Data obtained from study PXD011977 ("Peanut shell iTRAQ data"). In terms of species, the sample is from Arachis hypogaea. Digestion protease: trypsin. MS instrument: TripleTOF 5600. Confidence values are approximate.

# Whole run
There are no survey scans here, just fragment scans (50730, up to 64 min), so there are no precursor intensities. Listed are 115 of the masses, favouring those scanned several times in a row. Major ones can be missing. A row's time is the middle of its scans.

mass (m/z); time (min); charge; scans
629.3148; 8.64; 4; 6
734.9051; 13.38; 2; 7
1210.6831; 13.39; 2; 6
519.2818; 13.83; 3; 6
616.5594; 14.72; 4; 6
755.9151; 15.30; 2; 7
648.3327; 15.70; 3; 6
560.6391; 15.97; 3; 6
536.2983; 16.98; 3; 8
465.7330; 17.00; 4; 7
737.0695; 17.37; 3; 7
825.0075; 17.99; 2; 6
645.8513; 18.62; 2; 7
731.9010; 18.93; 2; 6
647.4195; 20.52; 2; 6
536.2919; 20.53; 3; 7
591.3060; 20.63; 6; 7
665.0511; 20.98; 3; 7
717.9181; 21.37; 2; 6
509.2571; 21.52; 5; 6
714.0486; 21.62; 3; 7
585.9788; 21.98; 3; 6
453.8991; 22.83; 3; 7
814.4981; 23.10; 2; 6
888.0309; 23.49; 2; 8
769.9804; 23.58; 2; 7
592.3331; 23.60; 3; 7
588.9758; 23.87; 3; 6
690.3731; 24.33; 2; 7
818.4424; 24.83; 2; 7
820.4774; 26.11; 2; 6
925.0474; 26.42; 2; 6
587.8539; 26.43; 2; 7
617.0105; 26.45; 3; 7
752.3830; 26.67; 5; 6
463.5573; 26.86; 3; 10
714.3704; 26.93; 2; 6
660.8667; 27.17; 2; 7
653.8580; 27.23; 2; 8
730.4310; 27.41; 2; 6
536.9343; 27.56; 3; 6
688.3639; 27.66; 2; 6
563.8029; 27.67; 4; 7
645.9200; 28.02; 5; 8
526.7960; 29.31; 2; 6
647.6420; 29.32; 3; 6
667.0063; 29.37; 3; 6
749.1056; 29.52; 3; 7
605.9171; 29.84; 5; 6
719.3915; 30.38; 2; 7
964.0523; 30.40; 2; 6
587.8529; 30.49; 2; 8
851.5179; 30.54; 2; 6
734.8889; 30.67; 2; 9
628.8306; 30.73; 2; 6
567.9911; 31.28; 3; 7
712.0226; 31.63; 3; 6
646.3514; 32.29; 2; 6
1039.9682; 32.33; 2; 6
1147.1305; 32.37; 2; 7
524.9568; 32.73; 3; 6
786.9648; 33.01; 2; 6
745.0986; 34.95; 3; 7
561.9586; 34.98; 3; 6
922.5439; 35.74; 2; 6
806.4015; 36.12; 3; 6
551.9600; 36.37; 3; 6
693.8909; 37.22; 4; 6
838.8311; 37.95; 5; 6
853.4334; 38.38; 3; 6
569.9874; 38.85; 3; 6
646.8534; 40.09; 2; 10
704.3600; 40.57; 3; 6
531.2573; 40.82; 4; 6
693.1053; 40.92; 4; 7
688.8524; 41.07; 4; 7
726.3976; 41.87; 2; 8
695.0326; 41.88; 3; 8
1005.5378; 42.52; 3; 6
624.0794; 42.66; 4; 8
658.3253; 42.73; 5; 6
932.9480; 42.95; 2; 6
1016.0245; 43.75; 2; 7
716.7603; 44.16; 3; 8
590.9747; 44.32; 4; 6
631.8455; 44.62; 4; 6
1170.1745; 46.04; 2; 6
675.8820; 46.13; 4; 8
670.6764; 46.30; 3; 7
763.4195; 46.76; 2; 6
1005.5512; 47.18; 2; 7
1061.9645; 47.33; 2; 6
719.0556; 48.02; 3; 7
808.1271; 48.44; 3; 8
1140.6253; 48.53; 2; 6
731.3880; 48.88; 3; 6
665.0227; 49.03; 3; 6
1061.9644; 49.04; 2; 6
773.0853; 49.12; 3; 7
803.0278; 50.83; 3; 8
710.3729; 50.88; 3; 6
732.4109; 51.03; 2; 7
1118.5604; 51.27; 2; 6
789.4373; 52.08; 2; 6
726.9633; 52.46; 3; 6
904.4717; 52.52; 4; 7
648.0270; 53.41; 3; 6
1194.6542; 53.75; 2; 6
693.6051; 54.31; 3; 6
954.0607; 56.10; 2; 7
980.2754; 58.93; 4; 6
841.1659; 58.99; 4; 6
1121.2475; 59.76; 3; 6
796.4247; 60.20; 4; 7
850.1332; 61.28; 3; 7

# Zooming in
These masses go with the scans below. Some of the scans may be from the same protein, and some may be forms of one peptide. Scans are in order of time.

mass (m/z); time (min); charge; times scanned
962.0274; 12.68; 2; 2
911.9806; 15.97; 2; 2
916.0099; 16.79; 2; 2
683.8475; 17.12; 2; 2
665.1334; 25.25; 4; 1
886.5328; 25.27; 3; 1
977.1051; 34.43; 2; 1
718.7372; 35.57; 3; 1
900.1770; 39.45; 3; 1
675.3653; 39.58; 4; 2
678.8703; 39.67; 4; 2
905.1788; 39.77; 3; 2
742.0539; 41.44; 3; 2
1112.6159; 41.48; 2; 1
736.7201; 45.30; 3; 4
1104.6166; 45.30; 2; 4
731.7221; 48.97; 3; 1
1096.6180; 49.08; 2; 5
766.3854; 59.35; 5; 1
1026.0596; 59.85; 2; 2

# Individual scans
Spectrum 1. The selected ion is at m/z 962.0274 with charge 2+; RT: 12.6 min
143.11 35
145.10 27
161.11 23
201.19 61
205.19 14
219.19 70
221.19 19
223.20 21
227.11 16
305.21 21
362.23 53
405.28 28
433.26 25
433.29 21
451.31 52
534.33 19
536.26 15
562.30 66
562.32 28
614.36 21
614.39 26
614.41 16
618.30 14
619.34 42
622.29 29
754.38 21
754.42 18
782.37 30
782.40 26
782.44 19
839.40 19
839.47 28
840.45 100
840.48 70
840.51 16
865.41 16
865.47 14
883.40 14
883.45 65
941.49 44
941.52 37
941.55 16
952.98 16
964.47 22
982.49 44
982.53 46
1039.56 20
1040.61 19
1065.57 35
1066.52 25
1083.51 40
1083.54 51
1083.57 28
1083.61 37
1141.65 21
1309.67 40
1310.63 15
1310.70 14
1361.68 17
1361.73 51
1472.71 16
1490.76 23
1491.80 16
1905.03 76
Ions assigned: y1+ (451.31), y2+ (614.39), y4+ (840.48), y5+ (941.52), y6+ (1040.61), y7+ (1141.65), y9+ (1361.73), y10+ (1490.76), b1+ (362.23), b3+ (562.32), b4+ (619.34), b5+ (782.40), b6+ (883.45), b7+ (982.53), b8+ (1083.57), b10+ (1309.67), b11+ (1472.71), a2+ (405.28), a3+ (534.33)
Candidates:
- (itraq8)-GAEGYTVTPEYK(itraq8) | 99%
Protein: Dihydrolipoamide acetyltransferase component of pyruvate dehydrogenase complex (Ahy_B01g055632, A0A445AWR5)

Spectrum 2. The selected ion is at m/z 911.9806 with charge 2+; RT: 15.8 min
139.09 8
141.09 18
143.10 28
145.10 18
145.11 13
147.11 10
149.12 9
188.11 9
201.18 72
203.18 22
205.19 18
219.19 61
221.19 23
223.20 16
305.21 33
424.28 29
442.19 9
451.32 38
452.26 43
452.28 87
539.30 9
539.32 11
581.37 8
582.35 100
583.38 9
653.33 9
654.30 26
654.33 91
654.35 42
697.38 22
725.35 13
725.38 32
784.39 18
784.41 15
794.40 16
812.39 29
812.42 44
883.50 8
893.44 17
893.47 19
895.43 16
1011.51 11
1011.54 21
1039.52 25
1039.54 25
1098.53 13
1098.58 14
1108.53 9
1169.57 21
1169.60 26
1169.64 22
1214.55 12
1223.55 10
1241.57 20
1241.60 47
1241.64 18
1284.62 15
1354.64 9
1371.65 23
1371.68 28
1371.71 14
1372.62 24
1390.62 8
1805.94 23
Ions assigned: y1+ (451.32), y2+ (582.35), y3+ (697.38), y4+ (784.41), y6+ (1011.54), y7+ (1098.58), y8+ (1169.60), y9+ (1284.62), y10+ (1371.68), b1+ (452.28), b2+ (539.32), b3+ (654.35), b4+ (725.38), b5+ (812.42), b7+ (1039.54), b9+ (1241.60), b10+ (1372.62), y5-NH3+ (895.43), b5-H2O+ (794.40), b6-H2O+ (893.47), b10-H2O+ (1354.64)
Candidates:
- (itraq8)-FSDASVQSDMK(itraq8) | 99%
Protein: a variant or close relative of Heat shock cognate 70 kDa protein (Ahy_B06g081994, A0A444YMG7)

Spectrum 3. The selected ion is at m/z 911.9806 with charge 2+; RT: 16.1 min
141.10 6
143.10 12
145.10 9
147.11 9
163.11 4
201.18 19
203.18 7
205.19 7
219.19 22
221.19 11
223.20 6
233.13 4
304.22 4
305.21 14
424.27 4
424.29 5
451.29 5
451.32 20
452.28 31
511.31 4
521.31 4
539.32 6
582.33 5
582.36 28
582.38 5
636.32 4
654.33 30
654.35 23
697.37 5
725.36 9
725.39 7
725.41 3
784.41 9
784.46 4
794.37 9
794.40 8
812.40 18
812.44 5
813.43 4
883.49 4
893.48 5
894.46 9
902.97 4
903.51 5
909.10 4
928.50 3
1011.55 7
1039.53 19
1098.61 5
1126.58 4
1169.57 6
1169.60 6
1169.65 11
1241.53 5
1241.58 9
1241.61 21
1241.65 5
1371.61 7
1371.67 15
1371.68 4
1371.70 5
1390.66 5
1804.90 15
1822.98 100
The same precursor as scan 2 and at about the same time. The peaks in common include scan 2's b7+, b9+, y1+, y2+, y4+, y6+, y8+ and y10+.
Ions assigned: y1+ (451.32), y2+ (582.36), y4+ (784.41), y6+ (1011.55), y8+ (1169.60), y10+ (1371.67), b1+ (452.28), b2+ (539.32), b3+ (654.35), b4+ (725.39), b5+ (812.40), b7+ (1039.53), b8+ (1126.58), b9+ (1241.61), y5-H2O+ (894.46), b2-H2O+ (521.31), b3-H2O+ (636.32), b5-H2O+ (794.40), b6-H2O+ (893.48), a1+ (424.29), a2+ (511.31), p-H2O++ (902.97)
Candidates:
- (itraq8)-FSDASVQSDMK(itraq8) | 99%
Protein: a variant or close relative of Heat shock cognate 70 kDa protein (Ahy_B06g081994, A0A444YMG7)

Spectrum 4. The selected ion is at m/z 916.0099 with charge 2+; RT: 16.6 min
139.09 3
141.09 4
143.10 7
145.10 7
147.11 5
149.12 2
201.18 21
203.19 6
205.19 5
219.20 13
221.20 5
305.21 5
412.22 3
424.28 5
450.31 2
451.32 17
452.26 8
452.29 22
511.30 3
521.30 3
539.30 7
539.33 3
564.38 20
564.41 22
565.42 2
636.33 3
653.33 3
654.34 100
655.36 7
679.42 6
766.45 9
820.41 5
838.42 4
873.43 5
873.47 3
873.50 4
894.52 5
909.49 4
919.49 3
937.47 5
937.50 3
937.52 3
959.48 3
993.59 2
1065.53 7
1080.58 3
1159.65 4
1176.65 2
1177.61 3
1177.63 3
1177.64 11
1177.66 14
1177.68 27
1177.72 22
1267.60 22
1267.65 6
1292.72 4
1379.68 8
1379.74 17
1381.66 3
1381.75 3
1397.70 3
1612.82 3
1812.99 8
Ions assigned: y1+ (451.32), y2+ (564.41), y3+ (679.42), y4+ (766.45), y5+ (894.52), y6+ (993.59), y8+ (1177.68), y9+ (1292.72), y10+ (1379.74), b1+ (452.29), b2+ (539.30), b3+ (654.34), b5+ (838.42), b6+ (937.50), b7+ (1065.53), b9+ (1267.60), y8-H2O+ (1159.65), b2-H2O+ (521.30), b3-H2O+ (636.33), b5-H2O+ (820.41), b6-H2O+ (919.49), a1+ (424.28), a6+ (909.49), internal PSVQ (412.22), intact tag (305.21)
Candidates:
- (itraq8)-FSDPSVQSDIK(itraq8) | 99%
Protein: Heat shock cognate 70 kDa protein (Ahy_B06g081994, A0A444YMG7)

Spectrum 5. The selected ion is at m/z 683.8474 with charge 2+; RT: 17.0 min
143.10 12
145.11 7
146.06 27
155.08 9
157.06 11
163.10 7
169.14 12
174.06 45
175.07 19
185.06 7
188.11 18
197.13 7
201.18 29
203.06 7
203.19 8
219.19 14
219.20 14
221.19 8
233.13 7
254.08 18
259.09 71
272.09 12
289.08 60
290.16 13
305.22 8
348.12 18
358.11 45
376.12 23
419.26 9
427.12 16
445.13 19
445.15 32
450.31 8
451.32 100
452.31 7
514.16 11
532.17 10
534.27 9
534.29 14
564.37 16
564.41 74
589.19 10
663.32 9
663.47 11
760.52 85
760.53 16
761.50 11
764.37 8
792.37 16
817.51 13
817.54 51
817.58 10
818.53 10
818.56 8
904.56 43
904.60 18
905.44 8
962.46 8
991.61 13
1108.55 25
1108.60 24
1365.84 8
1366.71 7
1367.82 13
Ions assigned: y1+ (451.32), y2+ (564.41), y3+ (663.47), y4+ (760.53), y5+ (817.54), y6+ (904.56), y7+ (991.61), b1+ (174.06), b2+ (289.08), b3+ (376.12), b3-H2O+ (358.11), b4-H2O+ (445.15), b5-H2O+ (532.17), b6-H2O+ (589.19), a1+ (146.06), a3+ (348.12), p+ (1366.71), internal GP (155.08), internal SS-H2O (157.06), internal PV-CO (169.14), internal SS (175.07), internal PV (197.13)
Candidates:
- (ac)-MDSSSGPVLK(itraq8) | 99%
Protein: Sucrose synthase (Ahy_B05g075716, A0A444Z1T8)

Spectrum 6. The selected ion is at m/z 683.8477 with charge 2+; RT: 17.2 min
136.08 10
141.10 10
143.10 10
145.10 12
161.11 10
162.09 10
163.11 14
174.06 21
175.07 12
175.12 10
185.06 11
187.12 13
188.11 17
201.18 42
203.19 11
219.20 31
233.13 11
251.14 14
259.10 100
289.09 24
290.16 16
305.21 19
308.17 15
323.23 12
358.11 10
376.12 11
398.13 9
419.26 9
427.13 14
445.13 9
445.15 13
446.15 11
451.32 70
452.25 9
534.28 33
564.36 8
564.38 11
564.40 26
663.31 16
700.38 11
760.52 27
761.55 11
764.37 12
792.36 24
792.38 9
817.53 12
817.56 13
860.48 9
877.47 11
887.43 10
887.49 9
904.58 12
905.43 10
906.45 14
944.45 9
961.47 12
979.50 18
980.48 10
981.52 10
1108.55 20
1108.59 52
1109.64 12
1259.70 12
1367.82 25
The same precursor as scan 5 and at about the same time. The peaks in common include scan 5's b1+, b2+, b3+, y1+, y2+ and y4+.
Ions assigned: y1+ (451.32), y2+ (564.40), y4+ (760.52), y6+ (904.58), b1+ (174.06), b2+ (289.09), b3+ (376.12), b3-H2O+ (358.11), intact tag (305.21)
Candidates:
- (ac)-MDSSSGPVLK(itraq8) | 99%
Protein: Sucrose synthase (Ahy_B05g075716, A0A444Z1T8)

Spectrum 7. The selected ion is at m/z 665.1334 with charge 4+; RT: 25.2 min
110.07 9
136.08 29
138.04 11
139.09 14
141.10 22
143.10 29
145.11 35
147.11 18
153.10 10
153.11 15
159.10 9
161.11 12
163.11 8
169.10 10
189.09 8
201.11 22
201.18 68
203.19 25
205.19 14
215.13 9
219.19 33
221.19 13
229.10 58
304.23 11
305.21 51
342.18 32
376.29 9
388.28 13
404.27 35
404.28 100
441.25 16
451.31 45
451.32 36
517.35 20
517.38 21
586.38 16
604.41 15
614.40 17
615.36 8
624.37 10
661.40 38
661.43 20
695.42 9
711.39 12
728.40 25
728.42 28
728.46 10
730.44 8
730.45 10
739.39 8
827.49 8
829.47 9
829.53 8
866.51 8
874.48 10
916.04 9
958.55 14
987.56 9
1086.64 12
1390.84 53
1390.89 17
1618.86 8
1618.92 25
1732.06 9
Ions assigned: y1+ (451.32), y3+ (728.42), y4+ (827.49), b1+ (404.28), b3+ (604.41), b4+ (661.43), b7+ (958.55), b8+ (1390.84), b10+ (1618.92), b11++ (866.51), b12++ (916.04), y3-NH3+ (711.39), b3-H2O+ (586.38), a1+ (376.29), internal PMI (342.18), internal PMIV (441.25), internal K(itraq8)PM (661.40), internal PAEK(itraq8) (730.44), immonium Y (136.08), intact tag (305.21)
Candidates:
- (itraq8)-VISGPAEK(itraq8)PMIVVNYK(itraq8) | 99%
Protein: Heat shock cognate 70 kDa protein (Ahy_B06g081994, A0A444YMG7)

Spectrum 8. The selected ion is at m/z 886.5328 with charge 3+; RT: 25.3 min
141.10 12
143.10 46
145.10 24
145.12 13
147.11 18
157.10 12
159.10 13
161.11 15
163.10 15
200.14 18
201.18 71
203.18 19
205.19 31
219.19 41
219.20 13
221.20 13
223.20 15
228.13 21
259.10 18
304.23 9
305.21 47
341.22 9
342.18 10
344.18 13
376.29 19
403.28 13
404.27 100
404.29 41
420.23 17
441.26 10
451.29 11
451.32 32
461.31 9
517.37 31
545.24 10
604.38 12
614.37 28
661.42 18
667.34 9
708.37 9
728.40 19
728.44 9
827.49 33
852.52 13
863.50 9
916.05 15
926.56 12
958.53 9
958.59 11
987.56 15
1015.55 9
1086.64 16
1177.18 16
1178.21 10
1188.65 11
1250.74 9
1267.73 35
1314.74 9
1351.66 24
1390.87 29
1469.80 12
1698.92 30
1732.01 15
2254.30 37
Same neutral mass as scan 7, in a different charge state and at about the same time. The peaks in common include scan 7's b1+, b4+, b7+, b12++, y1+ and y4+.
Ions assigned: y1+ (451.32), y2+ (614.37), y4+ (827.49), y5+ (926.56), y8+ (1267.73), y15+ (2254.30), b1+ (404.27), b2+ (517.37), b4+ (661.42), b7+ (958.53), b8+ (1390.87), b11+ (1732.01), b12++ (916.05), a1+ (376.29), intact tag (305.21)
Candidates:
- (itraq8)-VISGPAEK(itraq8)PMIVVNYK(itraq8) | 99%
Protein: Heat shock cognate 70 kDa protein (Ahy_B06g081994, A0A444YMG7)

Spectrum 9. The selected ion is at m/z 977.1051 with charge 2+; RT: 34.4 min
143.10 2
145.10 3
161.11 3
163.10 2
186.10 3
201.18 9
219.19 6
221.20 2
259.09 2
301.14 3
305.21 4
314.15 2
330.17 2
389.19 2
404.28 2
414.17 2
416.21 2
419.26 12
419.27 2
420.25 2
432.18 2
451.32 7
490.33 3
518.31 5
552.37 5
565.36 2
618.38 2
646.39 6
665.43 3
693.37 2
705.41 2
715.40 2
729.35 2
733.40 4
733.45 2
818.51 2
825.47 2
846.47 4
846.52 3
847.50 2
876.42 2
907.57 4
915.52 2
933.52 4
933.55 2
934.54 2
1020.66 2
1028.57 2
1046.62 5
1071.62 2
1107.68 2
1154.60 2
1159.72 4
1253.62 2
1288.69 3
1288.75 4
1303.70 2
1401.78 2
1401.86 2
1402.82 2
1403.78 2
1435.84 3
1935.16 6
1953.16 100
Ions assigned: y1+ (451.32), y2+ (552.37), y5+ (907.57), y6+ (1020.66), y7+ (1107.68), y10+ (1435.84), b1+ (419.26), b2+ (518.31), b3+ (646.39), b6+ (933.52), b7+ (1046.62), b8+ (1159.72), b9+ (1288.75), b4-H2O+ (715.40), b6-H2O+ (915.52), a2+ (490.33), a3+ (618.38)
Candidates:
- (itraq8)-NVQSLSILEITK(itraq8) | 99%
Protein: Dihydrolipoamide acetyltransferase component of pyruvate dehydrogenase complex (Ahy_B01g055632, A0A445AWR5)

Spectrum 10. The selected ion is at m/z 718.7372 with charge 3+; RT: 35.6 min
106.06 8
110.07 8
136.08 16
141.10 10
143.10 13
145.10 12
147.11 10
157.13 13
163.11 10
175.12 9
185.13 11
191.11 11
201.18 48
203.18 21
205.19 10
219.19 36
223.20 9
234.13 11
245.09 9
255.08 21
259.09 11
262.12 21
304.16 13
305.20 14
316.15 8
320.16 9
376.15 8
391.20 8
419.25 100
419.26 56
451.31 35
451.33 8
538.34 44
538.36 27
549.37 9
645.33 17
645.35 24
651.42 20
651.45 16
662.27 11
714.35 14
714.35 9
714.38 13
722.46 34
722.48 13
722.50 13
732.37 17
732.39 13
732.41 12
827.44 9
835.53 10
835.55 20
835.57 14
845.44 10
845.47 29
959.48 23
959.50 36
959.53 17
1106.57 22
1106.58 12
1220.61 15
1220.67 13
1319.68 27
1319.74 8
Ions assigned: y1+ (451.31), y2+ (538.36), y3+ (651.45), y4+ (722.48), y5+ (835.55), b1+ (419.26), b3+ (645.35), b4+ (732.39), b5+ (845.47), b6+ (959.50), b7+ (1106.57), b8+ (1220.61), b9+ (1319.68), b4-H2O+ (714.38), b5-H2O+ (827.44)
Candidates:
- (itraq8)-NPESLNFNVIAISK(itraq8) | 99%
Protein: Ubiquitin carboxyl-terminal hydrolase (Ahy_B01g053612, A0A445ASA2)

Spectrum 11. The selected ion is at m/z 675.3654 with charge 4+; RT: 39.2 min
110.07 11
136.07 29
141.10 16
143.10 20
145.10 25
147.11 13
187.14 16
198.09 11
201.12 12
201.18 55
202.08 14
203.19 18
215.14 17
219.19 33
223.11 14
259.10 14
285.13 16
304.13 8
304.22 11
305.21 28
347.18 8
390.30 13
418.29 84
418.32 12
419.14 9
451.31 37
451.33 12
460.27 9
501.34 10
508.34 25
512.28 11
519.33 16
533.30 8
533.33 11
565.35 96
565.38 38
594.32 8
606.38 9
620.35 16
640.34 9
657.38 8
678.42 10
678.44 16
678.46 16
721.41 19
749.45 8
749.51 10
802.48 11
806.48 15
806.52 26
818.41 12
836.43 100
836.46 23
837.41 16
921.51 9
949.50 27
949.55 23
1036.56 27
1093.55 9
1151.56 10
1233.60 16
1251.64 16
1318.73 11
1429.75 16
Ions assigned: y1+ (451.31), y2+ (508.34), y3+ (565.35), y4+ (678.44), y6+ (806.52), b3+ (606.38), b4+ (721.41), b5+ (836.43), b6+ (949.50), b7+ (1036.56), b8+ (1093.55), b10+ (1251.64), b2-H2O+ (501.34), b5-H2O+ (818.41), b10-H2O+ (1233.60), a1+ (390.30), internal SGG (202.08), internal TSDD (419.14), intact tag (305.21)
Candidates:
- (itraq8)-LTSDDISGGTITLSNIGAIGGK(itraq8) | 99%
Protein: a variant or close relative of Dihydrolipoamide acetyltransferase component of pyruvate dehydrogenase complex (Ahy_B01g055632, A0A445AWR5)

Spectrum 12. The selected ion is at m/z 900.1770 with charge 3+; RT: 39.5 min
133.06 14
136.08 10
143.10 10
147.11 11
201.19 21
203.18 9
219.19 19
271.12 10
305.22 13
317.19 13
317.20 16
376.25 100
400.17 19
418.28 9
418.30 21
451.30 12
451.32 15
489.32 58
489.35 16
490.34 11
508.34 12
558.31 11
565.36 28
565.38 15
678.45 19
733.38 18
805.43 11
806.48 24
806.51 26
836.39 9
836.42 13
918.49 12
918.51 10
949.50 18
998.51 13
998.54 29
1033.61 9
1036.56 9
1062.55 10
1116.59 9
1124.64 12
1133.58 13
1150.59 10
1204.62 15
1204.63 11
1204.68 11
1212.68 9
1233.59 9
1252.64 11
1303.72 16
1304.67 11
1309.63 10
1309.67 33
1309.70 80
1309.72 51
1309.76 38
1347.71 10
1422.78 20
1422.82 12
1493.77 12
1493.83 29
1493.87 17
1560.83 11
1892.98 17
The same neutral mass as scan 11, in a different charge state and at about the same time. Shared peaks include that scan's b5+, b6+, b7+, y1+, y2+, y3+, y4+ and y6+.
Ions assigned: y1+ (451.32), y2+ (508.34), y3+ (565.36), y4+ (678.45), y6+ (806.51), y8+ (1033.61), b1+ (418.30), b5+ (836.42), b6+ (949.50), b7+ (1036.56), b9+ (1150.59), b16+ (1892.98), b13-H2O+ (1560.83), intact tag (305.22)
Candidates:
- (itraq8)-LTSDDISGGTITLSNIGAIGGK(itraq8) | 99%
Protein: a variant or close relative of Dihydrolipoamide acetyltransferase component of pyruvate dehydrogenase complex (Ahy_B01g055632, A0A445AWR5)

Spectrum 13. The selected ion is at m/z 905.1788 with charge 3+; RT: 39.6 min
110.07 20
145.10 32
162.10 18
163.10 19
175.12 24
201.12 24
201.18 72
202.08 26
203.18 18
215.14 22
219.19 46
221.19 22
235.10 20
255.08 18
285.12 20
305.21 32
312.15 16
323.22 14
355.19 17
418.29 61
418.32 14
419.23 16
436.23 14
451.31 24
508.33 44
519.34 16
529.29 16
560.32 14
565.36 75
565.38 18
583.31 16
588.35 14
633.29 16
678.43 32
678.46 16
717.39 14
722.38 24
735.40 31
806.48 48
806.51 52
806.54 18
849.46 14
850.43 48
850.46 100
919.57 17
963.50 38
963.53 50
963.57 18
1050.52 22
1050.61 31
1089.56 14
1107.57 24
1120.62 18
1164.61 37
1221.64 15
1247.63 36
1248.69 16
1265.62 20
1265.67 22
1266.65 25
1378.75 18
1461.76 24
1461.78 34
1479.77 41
Ions assigned: y2+ (508.33), y3+ (565.36), y4+ (678.43), y6+ (806.51), y7+ (919.57), b1+ (418.29), b2+ (519.34), b4+ (735.40), b5+ (850.46), b6+ (963.53), b8+ (1107.57), b9+ (1164.61), b10+ (1265.67), b11+ (1378.75), b12+ (1479.77), b3-H2O+ (588.35), b4-H2O+ (717.39), b8-H2O+ (1089.56), b10-H2O+ (1247.63), b12-H2O+ (1461.78), intact tag (305.21)
Candidates:
- (itraq8)-LTSEDISGGTITLSNIGAIGGK(itraq8) at M+1 | 85%
- (itraq8)-LTSEDISGGTITLSN(deam)IGAIGGK(itraq8) | 10%
Either deamidation, or the instrument picked a heavier isotope.
Protein: Dihydrolipoamide acetyltransferase component of pyruvate dehydrogenase complex (Ahy_B01g055632, A0A445AWR5)

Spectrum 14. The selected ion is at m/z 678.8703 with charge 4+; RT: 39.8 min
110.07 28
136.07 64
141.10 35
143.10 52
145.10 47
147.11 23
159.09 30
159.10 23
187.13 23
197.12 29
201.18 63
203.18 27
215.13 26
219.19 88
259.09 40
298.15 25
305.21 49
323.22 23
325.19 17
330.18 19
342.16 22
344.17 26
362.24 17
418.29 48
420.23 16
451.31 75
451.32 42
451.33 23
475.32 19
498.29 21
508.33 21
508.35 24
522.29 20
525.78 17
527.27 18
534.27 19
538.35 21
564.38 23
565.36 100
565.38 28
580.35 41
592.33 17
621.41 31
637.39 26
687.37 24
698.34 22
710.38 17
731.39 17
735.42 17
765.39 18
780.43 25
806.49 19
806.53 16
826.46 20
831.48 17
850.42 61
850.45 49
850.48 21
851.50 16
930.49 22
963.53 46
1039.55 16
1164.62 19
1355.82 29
Ions assigned: y1+ (451.32), y2+ (508.35), y3+ (565.36), y6+ (806.49), b1+ (418.29), b4+ (735.42), b5+ (850.45), b6+ (963.53), b9+ (1164.62), intact tag (305.21)
Candidates:
- (itraq8)-LTSEDISGGTITLSNIGAIGGK(itraq8) | 90%
Protein: Dihydrolipoamide acetyltransferase component of pyruvate dehydrogenase complex (Ahy_B01g055632, A0A445AWR5)

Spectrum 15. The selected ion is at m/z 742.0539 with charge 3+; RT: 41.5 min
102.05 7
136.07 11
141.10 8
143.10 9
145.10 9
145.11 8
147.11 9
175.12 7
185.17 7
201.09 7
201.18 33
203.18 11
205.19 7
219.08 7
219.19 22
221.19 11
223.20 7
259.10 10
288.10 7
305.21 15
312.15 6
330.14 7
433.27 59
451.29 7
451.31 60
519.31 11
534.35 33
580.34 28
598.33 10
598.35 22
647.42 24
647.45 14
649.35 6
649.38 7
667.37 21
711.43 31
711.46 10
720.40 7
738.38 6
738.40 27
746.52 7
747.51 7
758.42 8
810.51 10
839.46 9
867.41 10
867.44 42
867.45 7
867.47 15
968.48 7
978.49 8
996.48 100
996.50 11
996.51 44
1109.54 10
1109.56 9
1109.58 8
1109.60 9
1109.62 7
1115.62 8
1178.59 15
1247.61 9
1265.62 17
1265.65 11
Ions assigned: y1+ (451.31), y2+ (598.35), y3+ (711.43), y4+ (810.51), y7+ (1115.62), b1+ (433.27), b2+ (580.34), b3+ (667.37), b4+ (738.40), b5+ (867.45), b6+ (996.50), b7+ (1109.58), y2-CH4SO+ (534.35), b3-H2O+ (649.35), b4-H2O+ (720.40), b6-H2O+ (978.49), b8-H2O+ (1178.59), b9-H2O+ (1265.62), immonium E (102.05)
Candidates:
- (itraq8)-QFSAEEISSMVLM(ox)K(itraq8) | 99%
Protein: a variant or close relative of Heat shock cognate 70 kDa protein (Ahy_B06g081994, A0A444YMG7)

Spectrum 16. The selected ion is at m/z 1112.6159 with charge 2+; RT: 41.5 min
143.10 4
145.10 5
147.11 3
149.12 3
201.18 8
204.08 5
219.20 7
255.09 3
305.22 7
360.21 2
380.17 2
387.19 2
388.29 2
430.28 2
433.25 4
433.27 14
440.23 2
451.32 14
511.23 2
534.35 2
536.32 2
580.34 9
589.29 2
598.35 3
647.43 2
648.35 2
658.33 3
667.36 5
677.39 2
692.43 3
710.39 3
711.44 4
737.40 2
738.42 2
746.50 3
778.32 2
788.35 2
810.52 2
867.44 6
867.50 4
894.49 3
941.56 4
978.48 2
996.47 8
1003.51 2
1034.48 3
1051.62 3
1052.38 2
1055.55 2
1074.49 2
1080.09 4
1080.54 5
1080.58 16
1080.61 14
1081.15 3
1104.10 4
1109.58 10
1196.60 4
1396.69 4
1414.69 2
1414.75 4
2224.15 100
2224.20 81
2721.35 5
Same neutral mass as scan 15, in a different charge state and at about the same time. The peaks in common include that scan's b1+, b2+, b4+, b5+, b7+, y1+, y2+ and y3+.
Ions assigned: y1+ (451.32), y2+ (598.35), y3+ (711.44), y5+ (941.56), b1+ (433.27), b2+ (580.34), b4+ (738.42), b5+ (867.44), b7+ (1109.58), b8+ (1196.60), b10+ (1414.69), b6-H2O+ (978.48), b10-H2O+ (1396.69), p-NH3++ (1104.10)
Candidates:
- (itraq8)-QFSAEEISSMVLM(ox)K(itraq8) | 99%
Protein: a variant or close relative of Heat shock cognate 70 kDa protein (Ahy_B06g081994, A0A444YMG7)

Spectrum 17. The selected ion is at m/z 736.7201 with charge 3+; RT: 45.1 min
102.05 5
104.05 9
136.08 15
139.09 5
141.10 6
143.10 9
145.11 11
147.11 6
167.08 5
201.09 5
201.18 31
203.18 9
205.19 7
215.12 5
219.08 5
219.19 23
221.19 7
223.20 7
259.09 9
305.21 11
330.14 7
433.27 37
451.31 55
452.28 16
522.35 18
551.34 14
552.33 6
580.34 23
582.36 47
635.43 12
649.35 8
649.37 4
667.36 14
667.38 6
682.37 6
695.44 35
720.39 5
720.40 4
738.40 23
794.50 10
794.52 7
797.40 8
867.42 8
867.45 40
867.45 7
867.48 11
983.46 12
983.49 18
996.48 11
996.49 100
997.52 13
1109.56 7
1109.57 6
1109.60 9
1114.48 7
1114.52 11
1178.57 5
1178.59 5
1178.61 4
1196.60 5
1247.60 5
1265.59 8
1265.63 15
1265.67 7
Relative to scan 15, this peptide measures about 16.00 Da lighter. Shared peaks include that scan's b1+, b2+, b3+, b4+, b5+, b6+, b7+ and y1+. Moved by the same mass: that scan's y2+ to 582.36, y3+ to 695.44, y4+ to 794.50.
Ions assigned: y1+ (451.31), y2+ (582.36), y3+ (695.44), y4+ (794.50), b1+ (433.27), b2+ (580.34), b3+ (667.36), b4+ (738.40), b5+ (867.45), b6+ (996.49), b7+ (1109.57), b8+ (1196.60), b3-H2O+ (649.35), b4-H2O+ (720.40), b8-H2O+ (1178.61), b9-H2O+ (1265.63), a2+ (552.33), internal AE (201.09), internal SM (219.08), internal EE (259.09), immonium E (102.05), immonium M (104.05), intact tag (305.21)
Candidates:
- (itraq8)-QFSAEEISSMVLMK(itraq8) | 99%
Protein: a variant or close relative of Heat shock cognate 70 kDa protein (Ahy_B06g081994, A0A444YMG7)

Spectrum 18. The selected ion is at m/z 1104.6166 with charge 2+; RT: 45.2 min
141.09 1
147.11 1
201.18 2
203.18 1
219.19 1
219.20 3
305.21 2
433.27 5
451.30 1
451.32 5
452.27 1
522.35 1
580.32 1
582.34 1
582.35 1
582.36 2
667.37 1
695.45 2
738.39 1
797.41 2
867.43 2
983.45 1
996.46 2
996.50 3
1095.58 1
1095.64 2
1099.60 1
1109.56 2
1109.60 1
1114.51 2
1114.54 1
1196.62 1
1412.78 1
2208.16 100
Same neutral mass as scan 17, at another charge and at about the same time. The peaks in common include that scan's b1+, b3+, b4+, b6+, b7+, y1+, y2+ and y3+.
Ions assigned: y1+ (451.32), y2+ (582.36), y3+ (695.45), y7+ (1099.60), b1+ (433.27), b3+ (667.37), b4+ (738.39), b6+ (996.50), b7+ (1109.56), b8+ (1196.62), p-H2O++ (1095.58), p+ (2208.16)
Candidates:
- (itraq8)-QFSAEEISSMVLMK(itraq8) | 99%
Protein: a variant or close relative of Heat shock cognate 70 kDa protein (Ahy_B06g081994, A0A444YMG7)

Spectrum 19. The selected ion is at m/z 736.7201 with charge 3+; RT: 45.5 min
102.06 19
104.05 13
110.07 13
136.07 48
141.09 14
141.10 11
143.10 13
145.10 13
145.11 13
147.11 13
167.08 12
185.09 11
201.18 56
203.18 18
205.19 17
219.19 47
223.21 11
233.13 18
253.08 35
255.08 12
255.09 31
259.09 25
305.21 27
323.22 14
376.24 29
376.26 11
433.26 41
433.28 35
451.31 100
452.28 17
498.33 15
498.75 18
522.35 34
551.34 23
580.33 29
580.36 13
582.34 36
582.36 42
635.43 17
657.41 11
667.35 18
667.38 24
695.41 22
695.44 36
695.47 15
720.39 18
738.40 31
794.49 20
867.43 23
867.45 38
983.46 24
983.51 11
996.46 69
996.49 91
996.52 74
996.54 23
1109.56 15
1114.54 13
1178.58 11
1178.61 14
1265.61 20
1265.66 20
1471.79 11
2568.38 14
Same precursor as scan 17 and at about the same time. The peaks in common include scan 17's b4+, b5+, b6+, b7+, y1+, y2+, y3+ and y4+.
Ions assigned: y1+ (451.31), y2+ (582.36), y3+ (695.44), y4+ (794.49), b1+ (433.26), b2+ (580.33), b3+ (667.38), b4+ (738.40), b5+ (867.45), b6+ (996.49), b7+ (1109.56), b4-H2O+ (720.39), b8-H2O+ (1178.61), b9-H2O+ (1265.61), immonium E (102.06), immonium M (104.05)
Candidates:
- (itraq8)-QFSAEEISSMVLMK(itraq8) | 99%
Protein: a variant or close relative of Heat shock cognate 70 kDa protein (Ahy_B06g081994, A0A444YMG7)

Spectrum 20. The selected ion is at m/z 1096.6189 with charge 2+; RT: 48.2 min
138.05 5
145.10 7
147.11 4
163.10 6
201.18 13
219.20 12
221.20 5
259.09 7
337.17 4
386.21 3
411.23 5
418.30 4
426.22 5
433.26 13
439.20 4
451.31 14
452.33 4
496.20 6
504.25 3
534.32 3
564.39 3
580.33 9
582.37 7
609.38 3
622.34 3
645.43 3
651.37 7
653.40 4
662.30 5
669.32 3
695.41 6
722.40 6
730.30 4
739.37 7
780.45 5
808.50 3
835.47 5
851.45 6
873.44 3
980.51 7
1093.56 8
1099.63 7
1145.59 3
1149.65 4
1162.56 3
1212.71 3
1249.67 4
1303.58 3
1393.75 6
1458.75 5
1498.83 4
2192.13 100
Ions assigned: y1+ (451.31), y7+ (1099.63), y8+ (1212.71), b1+ (433.26), b2+ (580.33), b3+ (651.37), b4+ (722.40), b5+ (851.45), b6+ (980.51), b7+ (1093.56)
Candidates:
- (itraq8)-QFAAEEISSMVLMK(itraq8) | 90%
Protein: Heat shock cognate 70 kDa protein (Ahy_B06g081994, A0A444YMG7)

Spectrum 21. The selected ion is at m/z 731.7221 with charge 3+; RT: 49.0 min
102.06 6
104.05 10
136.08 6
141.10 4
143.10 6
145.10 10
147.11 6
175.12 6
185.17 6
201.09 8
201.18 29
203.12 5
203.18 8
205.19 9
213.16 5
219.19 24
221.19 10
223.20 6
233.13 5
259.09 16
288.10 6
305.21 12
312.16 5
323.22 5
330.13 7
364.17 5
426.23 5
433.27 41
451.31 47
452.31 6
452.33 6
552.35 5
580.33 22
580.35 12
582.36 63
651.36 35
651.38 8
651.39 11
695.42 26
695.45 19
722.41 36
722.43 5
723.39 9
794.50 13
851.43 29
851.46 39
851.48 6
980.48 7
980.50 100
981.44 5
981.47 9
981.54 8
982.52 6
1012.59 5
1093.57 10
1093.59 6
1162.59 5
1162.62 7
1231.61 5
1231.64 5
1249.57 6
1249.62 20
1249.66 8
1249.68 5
Ions assigned: y1+ (451.31), y2+ (582.36), y3+ (695.45), y4+ (794.50), y6+ (1012.59), b1+ (433.27), b2+ (580.33), b3+ (651.38), b4+ (722.41), b5+ (851.46), b6+ (980.50), b7+ (1093.59), b8-H2O+ (1162.62), b9-H2O+ (1249.62), a2+ (552.35), internal VL-CO (185.17), internal AE (201.09), internal VL (213.16), internal EE (259.09), immonium M (104.05), intact tag (305.21)
Candidates:
- (itraq8)-QFAAEEISSMVLMK(itraq8) at M+1 | 90%
Protein: Heat shock cognate 70 kDa protein (Ahy_B06g081994, A0A444YMG7)

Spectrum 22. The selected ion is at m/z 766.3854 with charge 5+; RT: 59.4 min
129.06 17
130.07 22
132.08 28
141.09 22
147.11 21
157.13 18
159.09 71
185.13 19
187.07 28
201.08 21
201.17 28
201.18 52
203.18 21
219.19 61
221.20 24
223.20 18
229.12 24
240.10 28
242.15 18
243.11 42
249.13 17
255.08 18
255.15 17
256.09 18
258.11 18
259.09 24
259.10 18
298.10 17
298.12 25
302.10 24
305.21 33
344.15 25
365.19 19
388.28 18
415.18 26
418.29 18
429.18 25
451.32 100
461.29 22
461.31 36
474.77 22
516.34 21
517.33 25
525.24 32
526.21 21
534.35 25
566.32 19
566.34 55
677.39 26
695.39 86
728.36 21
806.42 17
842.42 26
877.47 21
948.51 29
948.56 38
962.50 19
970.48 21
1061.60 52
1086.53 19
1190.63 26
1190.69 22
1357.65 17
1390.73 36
Ions assigned: y1+ (451.32), y2+ (566.34), y3+ (695.39), y6+ (1086.53), y9+ (1357.65), b2+ (534.35), b6+ (948.51), b6++ (474.77), b7+ (1061.60), b8+ (1190.63), y3-H2O+ (677.39), b2-H2O+ (516.34), b2-NH3+ (517.33), internal DDA (302.10), internal IDD (344.15), internal IDDA (415.18), immonium W (159.09), intact tag (305.21)
Candidates:
- TK(itraq8)IDDAIEQAIQWLDANQLAEADEFEDK(itraq8) | 90%
Protein: a variant or close relative of Heat shock cognate 70 kDa protein (Ahy_B06g081994, A0A444YMG7)

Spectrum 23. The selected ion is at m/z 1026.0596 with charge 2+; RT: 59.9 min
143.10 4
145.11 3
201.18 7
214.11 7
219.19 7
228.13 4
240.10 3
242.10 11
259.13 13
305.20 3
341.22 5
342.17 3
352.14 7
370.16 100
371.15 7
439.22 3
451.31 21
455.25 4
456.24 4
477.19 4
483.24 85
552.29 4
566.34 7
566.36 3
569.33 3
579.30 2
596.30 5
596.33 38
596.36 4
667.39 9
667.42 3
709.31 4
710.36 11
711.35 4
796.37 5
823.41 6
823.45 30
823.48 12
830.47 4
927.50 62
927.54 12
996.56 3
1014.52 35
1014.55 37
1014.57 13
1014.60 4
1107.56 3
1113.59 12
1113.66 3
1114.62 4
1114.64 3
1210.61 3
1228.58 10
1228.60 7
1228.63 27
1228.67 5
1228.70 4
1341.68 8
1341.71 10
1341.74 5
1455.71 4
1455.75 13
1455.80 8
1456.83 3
Ions assigned: y1+ (451.31), y6+ (1113.66), y7+ (1228.67), y8+ (1341.74), b3+ (710.36), b4+ (823.45)
Candidates:
- (itraq8)-FEELN(deam)MDLFRK(itraq8) | 25%
Protein: Heat shock cognate 70 kDa protein (Ahy_B06g081994, A0A444YMG7), if the peptide is right

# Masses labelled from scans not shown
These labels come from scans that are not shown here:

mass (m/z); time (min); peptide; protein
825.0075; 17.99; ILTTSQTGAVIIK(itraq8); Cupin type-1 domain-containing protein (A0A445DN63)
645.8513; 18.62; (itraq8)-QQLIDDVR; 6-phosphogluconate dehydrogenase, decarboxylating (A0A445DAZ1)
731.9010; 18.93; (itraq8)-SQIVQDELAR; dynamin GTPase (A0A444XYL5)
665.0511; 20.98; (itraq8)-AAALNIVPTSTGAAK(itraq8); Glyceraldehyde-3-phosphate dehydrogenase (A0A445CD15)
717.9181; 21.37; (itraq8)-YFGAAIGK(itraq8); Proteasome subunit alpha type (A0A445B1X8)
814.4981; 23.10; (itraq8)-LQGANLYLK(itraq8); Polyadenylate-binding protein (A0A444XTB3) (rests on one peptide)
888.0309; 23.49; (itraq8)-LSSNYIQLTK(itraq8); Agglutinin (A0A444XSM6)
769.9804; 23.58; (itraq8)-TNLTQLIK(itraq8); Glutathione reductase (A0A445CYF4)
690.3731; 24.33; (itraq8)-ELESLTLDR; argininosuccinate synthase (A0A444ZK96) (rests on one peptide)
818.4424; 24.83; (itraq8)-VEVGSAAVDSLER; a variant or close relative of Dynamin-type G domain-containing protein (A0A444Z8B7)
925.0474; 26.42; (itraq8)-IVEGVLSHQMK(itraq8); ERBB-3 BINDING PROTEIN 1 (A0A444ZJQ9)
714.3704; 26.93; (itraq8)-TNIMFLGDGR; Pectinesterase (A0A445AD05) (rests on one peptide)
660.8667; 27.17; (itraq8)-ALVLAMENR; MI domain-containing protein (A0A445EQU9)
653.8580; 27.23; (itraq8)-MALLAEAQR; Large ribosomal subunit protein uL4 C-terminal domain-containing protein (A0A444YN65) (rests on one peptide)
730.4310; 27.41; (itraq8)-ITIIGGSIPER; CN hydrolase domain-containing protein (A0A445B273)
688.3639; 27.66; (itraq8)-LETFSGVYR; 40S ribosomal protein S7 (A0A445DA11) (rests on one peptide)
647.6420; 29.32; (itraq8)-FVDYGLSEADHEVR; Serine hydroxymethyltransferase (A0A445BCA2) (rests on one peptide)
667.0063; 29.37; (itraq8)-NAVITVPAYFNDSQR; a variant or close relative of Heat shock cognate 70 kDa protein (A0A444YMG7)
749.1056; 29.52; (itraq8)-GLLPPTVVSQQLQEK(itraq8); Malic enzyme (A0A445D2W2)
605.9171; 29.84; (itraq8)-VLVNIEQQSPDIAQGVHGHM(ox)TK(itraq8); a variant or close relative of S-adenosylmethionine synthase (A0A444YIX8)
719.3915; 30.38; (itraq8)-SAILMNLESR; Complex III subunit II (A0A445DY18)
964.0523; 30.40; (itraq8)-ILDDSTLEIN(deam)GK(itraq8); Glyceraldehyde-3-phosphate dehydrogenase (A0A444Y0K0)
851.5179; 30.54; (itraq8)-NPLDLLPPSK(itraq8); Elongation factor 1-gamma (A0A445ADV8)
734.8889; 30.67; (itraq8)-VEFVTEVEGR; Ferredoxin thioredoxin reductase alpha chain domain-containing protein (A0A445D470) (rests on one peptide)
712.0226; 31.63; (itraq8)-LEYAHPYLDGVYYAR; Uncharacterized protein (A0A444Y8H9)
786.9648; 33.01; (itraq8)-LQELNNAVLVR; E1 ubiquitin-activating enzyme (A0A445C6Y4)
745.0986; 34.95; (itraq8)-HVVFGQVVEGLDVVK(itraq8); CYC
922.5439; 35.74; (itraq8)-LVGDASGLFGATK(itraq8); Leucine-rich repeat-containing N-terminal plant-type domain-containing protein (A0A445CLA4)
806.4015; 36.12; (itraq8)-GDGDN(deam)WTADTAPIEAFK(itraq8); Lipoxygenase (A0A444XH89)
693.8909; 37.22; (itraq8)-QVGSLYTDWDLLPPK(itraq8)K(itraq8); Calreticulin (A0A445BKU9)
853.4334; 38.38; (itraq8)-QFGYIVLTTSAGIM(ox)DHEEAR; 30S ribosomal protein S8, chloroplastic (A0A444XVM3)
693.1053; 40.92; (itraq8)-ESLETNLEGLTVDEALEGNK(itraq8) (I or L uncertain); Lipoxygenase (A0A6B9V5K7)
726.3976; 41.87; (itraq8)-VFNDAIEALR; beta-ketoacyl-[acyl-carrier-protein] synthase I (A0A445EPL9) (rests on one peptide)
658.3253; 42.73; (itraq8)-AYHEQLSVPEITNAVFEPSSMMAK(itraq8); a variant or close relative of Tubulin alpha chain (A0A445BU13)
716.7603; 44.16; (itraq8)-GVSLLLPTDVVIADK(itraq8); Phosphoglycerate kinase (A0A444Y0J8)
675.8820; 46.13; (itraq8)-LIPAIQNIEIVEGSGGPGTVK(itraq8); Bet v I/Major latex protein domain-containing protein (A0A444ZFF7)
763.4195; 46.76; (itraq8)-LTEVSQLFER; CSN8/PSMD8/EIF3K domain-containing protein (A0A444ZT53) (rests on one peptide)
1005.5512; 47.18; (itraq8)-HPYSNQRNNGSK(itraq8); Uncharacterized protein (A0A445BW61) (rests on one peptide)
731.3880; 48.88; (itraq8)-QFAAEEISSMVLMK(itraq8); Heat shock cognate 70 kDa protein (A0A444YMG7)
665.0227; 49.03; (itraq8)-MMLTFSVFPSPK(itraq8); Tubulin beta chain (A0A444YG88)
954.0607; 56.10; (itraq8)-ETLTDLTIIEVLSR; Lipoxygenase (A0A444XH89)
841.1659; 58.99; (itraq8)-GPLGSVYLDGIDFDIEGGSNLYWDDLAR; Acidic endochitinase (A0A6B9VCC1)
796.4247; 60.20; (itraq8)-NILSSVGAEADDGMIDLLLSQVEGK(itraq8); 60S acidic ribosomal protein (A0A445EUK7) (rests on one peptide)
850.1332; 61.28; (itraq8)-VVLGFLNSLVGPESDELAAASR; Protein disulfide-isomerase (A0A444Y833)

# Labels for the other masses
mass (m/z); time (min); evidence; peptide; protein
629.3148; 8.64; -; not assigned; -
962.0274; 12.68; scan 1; (itraq8)-GAEGYTVTPEYK(itraq8); Dihydrolipoamide acetyltransferase component of pyruvate dehydrogenase complex (A0A445AWR5)
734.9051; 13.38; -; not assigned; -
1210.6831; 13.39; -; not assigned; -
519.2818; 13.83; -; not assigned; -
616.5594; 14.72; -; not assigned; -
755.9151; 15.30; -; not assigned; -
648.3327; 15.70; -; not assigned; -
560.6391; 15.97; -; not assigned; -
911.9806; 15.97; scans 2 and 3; (itraq8)-FSDASVQSDMK(itraq8); a variant or close relative of Heat shock cognate 70 kDa protein (A0A444YMG7)
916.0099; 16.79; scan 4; (itraq8)-FSDPSVQSDIK(itraq8); Heat shock cognate 70 kDa protein (A0A444YMG7)
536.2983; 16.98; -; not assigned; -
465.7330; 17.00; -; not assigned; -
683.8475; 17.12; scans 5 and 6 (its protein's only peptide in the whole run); (ac)-MDSSSGPVLK(itraq8); Sucrose synthase (A0A444Z1T8) (rests on one peptide)
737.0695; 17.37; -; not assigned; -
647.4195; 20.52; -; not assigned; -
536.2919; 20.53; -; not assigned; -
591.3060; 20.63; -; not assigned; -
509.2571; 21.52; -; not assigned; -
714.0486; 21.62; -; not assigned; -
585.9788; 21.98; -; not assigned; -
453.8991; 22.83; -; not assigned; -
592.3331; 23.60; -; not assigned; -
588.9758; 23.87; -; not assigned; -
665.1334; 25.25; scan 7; (itraq8)-VISGPAEK(itraq8)PMIVVNYK(itraq8); Heat shock cognate 70 kDa protein (A0A444YMG7)
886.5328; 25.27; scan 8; (itraq8)-VISGPAEK(itraq8)PMIVVNYK(itraq8); Heat shock cognate 70 kDa protein (A0A444YMG7)
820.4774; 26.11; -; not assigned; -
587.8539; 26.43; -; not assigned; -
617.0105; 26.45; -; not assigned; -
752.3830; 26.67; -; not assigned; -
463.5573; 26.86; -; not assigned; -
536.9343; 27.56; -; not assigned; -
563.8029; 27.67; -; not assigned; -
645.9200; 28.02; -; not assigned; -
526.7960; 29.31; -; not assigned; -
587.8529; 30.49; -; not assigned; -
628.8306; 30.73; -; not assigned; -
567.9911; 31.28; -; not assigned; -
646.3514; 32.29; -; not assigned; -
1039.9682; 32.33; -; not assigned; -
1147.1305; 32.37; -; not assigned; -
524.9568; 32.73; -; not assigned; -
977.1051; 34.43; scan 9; (itraq8)-NVQSLSILEITK(itraq8); Dihydrolipoamide acetyltransferase component of pyruvate dehydrogenase complex (A0A445AWR5)
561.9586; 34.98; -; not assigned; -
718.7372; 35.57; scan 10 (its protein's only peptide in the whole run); (itraq8)-NPESLNFNVIAISK(itraq8); Ubiquitin carboxyl-terminal hydrolase (A0A445ASA2) (rests on one peptide)
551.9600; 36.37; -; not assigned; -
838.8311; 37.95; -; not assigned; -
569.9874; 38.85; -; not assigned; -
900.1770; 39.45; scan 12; (itraq8)-LTSDDISGGTITLSNIGAIGGK(itraq8); a variant or close relative of Dihydrolipoamide acetyltransferase component of pyruvate dehydrogenase complex (A0A445AWR5)
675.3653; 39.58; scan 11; (itraq8)-LTSDDISGGTITLSNIGAIGGK(itraq8); a variant or close relative of Dihydrolipoamide acetyltransferase component of pyruvate dehydrogenase complex (A0A445AWR5)
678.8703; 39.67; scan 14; (itraq8)-LTSEDISGGTITLSNIGAIGGK(itraq8); Dihydrolipoamide acetyltransferase component of pyruvate dehydrogenase complex (A0A445AWR5)
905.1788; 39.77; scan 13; (itraq8)-LTSEDISGGTITLSNIGAIGGK(itraq8) at M+1; Dihydrolipoamide acetyltransferase component of pyruvate dehydrogenase complex (A0A445AWR5)
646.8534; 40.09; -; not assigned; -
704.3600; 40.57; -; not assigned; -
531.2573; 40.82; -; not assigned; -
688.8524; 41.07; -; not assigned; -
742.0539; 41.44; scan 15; (itraq8)-QFSAEEISSMVLM(ox)K(itraq8); a variant or close relative of Heat shock cognate 70 kDa protein (A0A444YMG7)
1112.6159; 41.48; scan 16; (itraq8)-QFSAEEISSMVLM(ox)K(itraq8); a variant or close relative of Heat shock cognate 70 kDa protein (A0A444YMG7)
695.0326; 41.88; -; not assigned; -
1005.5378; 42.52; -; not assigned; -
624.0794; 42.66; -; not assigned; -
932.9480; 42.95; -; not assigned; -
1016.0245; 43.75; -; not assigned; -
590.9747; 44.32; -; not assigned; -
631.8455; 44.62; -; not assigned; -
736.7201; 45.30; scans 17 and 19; (itraq8)-QFSAEEISSMVLMK(itraq8); a variant or close relative of Heat shock cognate 70 kDa protein (A0A444YMG7)
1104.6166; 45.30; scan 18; (itraq8)-QFSAEEISSMVLMK(itraq8); a variant or close relative of Heat shock cognate 70 kDa protein (A0A444YMG7)
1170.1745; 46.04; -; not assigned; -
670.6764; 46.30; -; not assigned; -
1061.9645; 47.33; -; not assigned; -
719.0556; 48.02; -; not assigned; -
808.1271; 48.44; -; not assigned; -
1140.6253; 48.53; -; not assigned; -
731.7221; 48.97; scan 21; (itraq8)-QFAAEEISSMVLMK(itraq8) at M+1; Heat shock cognate 70 kDa protein (A0A444YMG7)
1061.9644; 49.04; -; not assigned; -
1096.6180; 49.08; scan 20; (itraq8)-QFAAEEISSMVLMK(itraq8); Heat shock cognate 70 kDa protein (A0A444YMG7)
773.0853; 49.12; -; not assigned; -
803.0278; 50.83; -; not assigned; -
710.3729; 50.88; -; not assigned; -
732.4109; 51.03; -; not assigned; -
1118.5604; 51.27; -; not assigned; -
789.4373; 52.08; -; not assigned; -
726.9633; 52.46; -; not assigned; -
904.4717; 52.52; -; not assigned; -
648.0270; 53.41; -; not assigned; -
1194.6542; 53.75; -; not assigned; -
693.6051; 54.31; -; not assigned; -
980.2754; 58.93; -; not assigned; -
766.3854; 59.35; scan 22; TK(itraq8)IDDAIEQAIQWLDANQLAEADEFEDK(itraq8); a variant or close relative of Heat shock cognate 70 kDa protein (A0A444YMG7)
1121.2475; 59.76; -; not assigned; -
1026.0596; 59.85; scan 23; (itraq8)-FEELN(deam)MDLFRK(itraq8) (only a guess); Heat shock cognate 70 kDa protein (A0A444YMG7), if the peptide is right

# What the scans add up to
- Scans 1, 9, 11, 12, 13 and 14: 4 peptides of Dihydrolipoamide acetyltransferase component of pyruvate dehydrogenase complex (Ahy_B01g055632, A0A445AWR5) or of its close relatives.
- Scans 2, 3, 4, 7, 8, 15, 16, 17, 18, 19, 20, 21 and 22: 6 peptides of Heat shock cognate 70 kDa protein (Ahy_B06g081994, A0A444YMG7) or of its close relatives. Scan 23 may belong here too.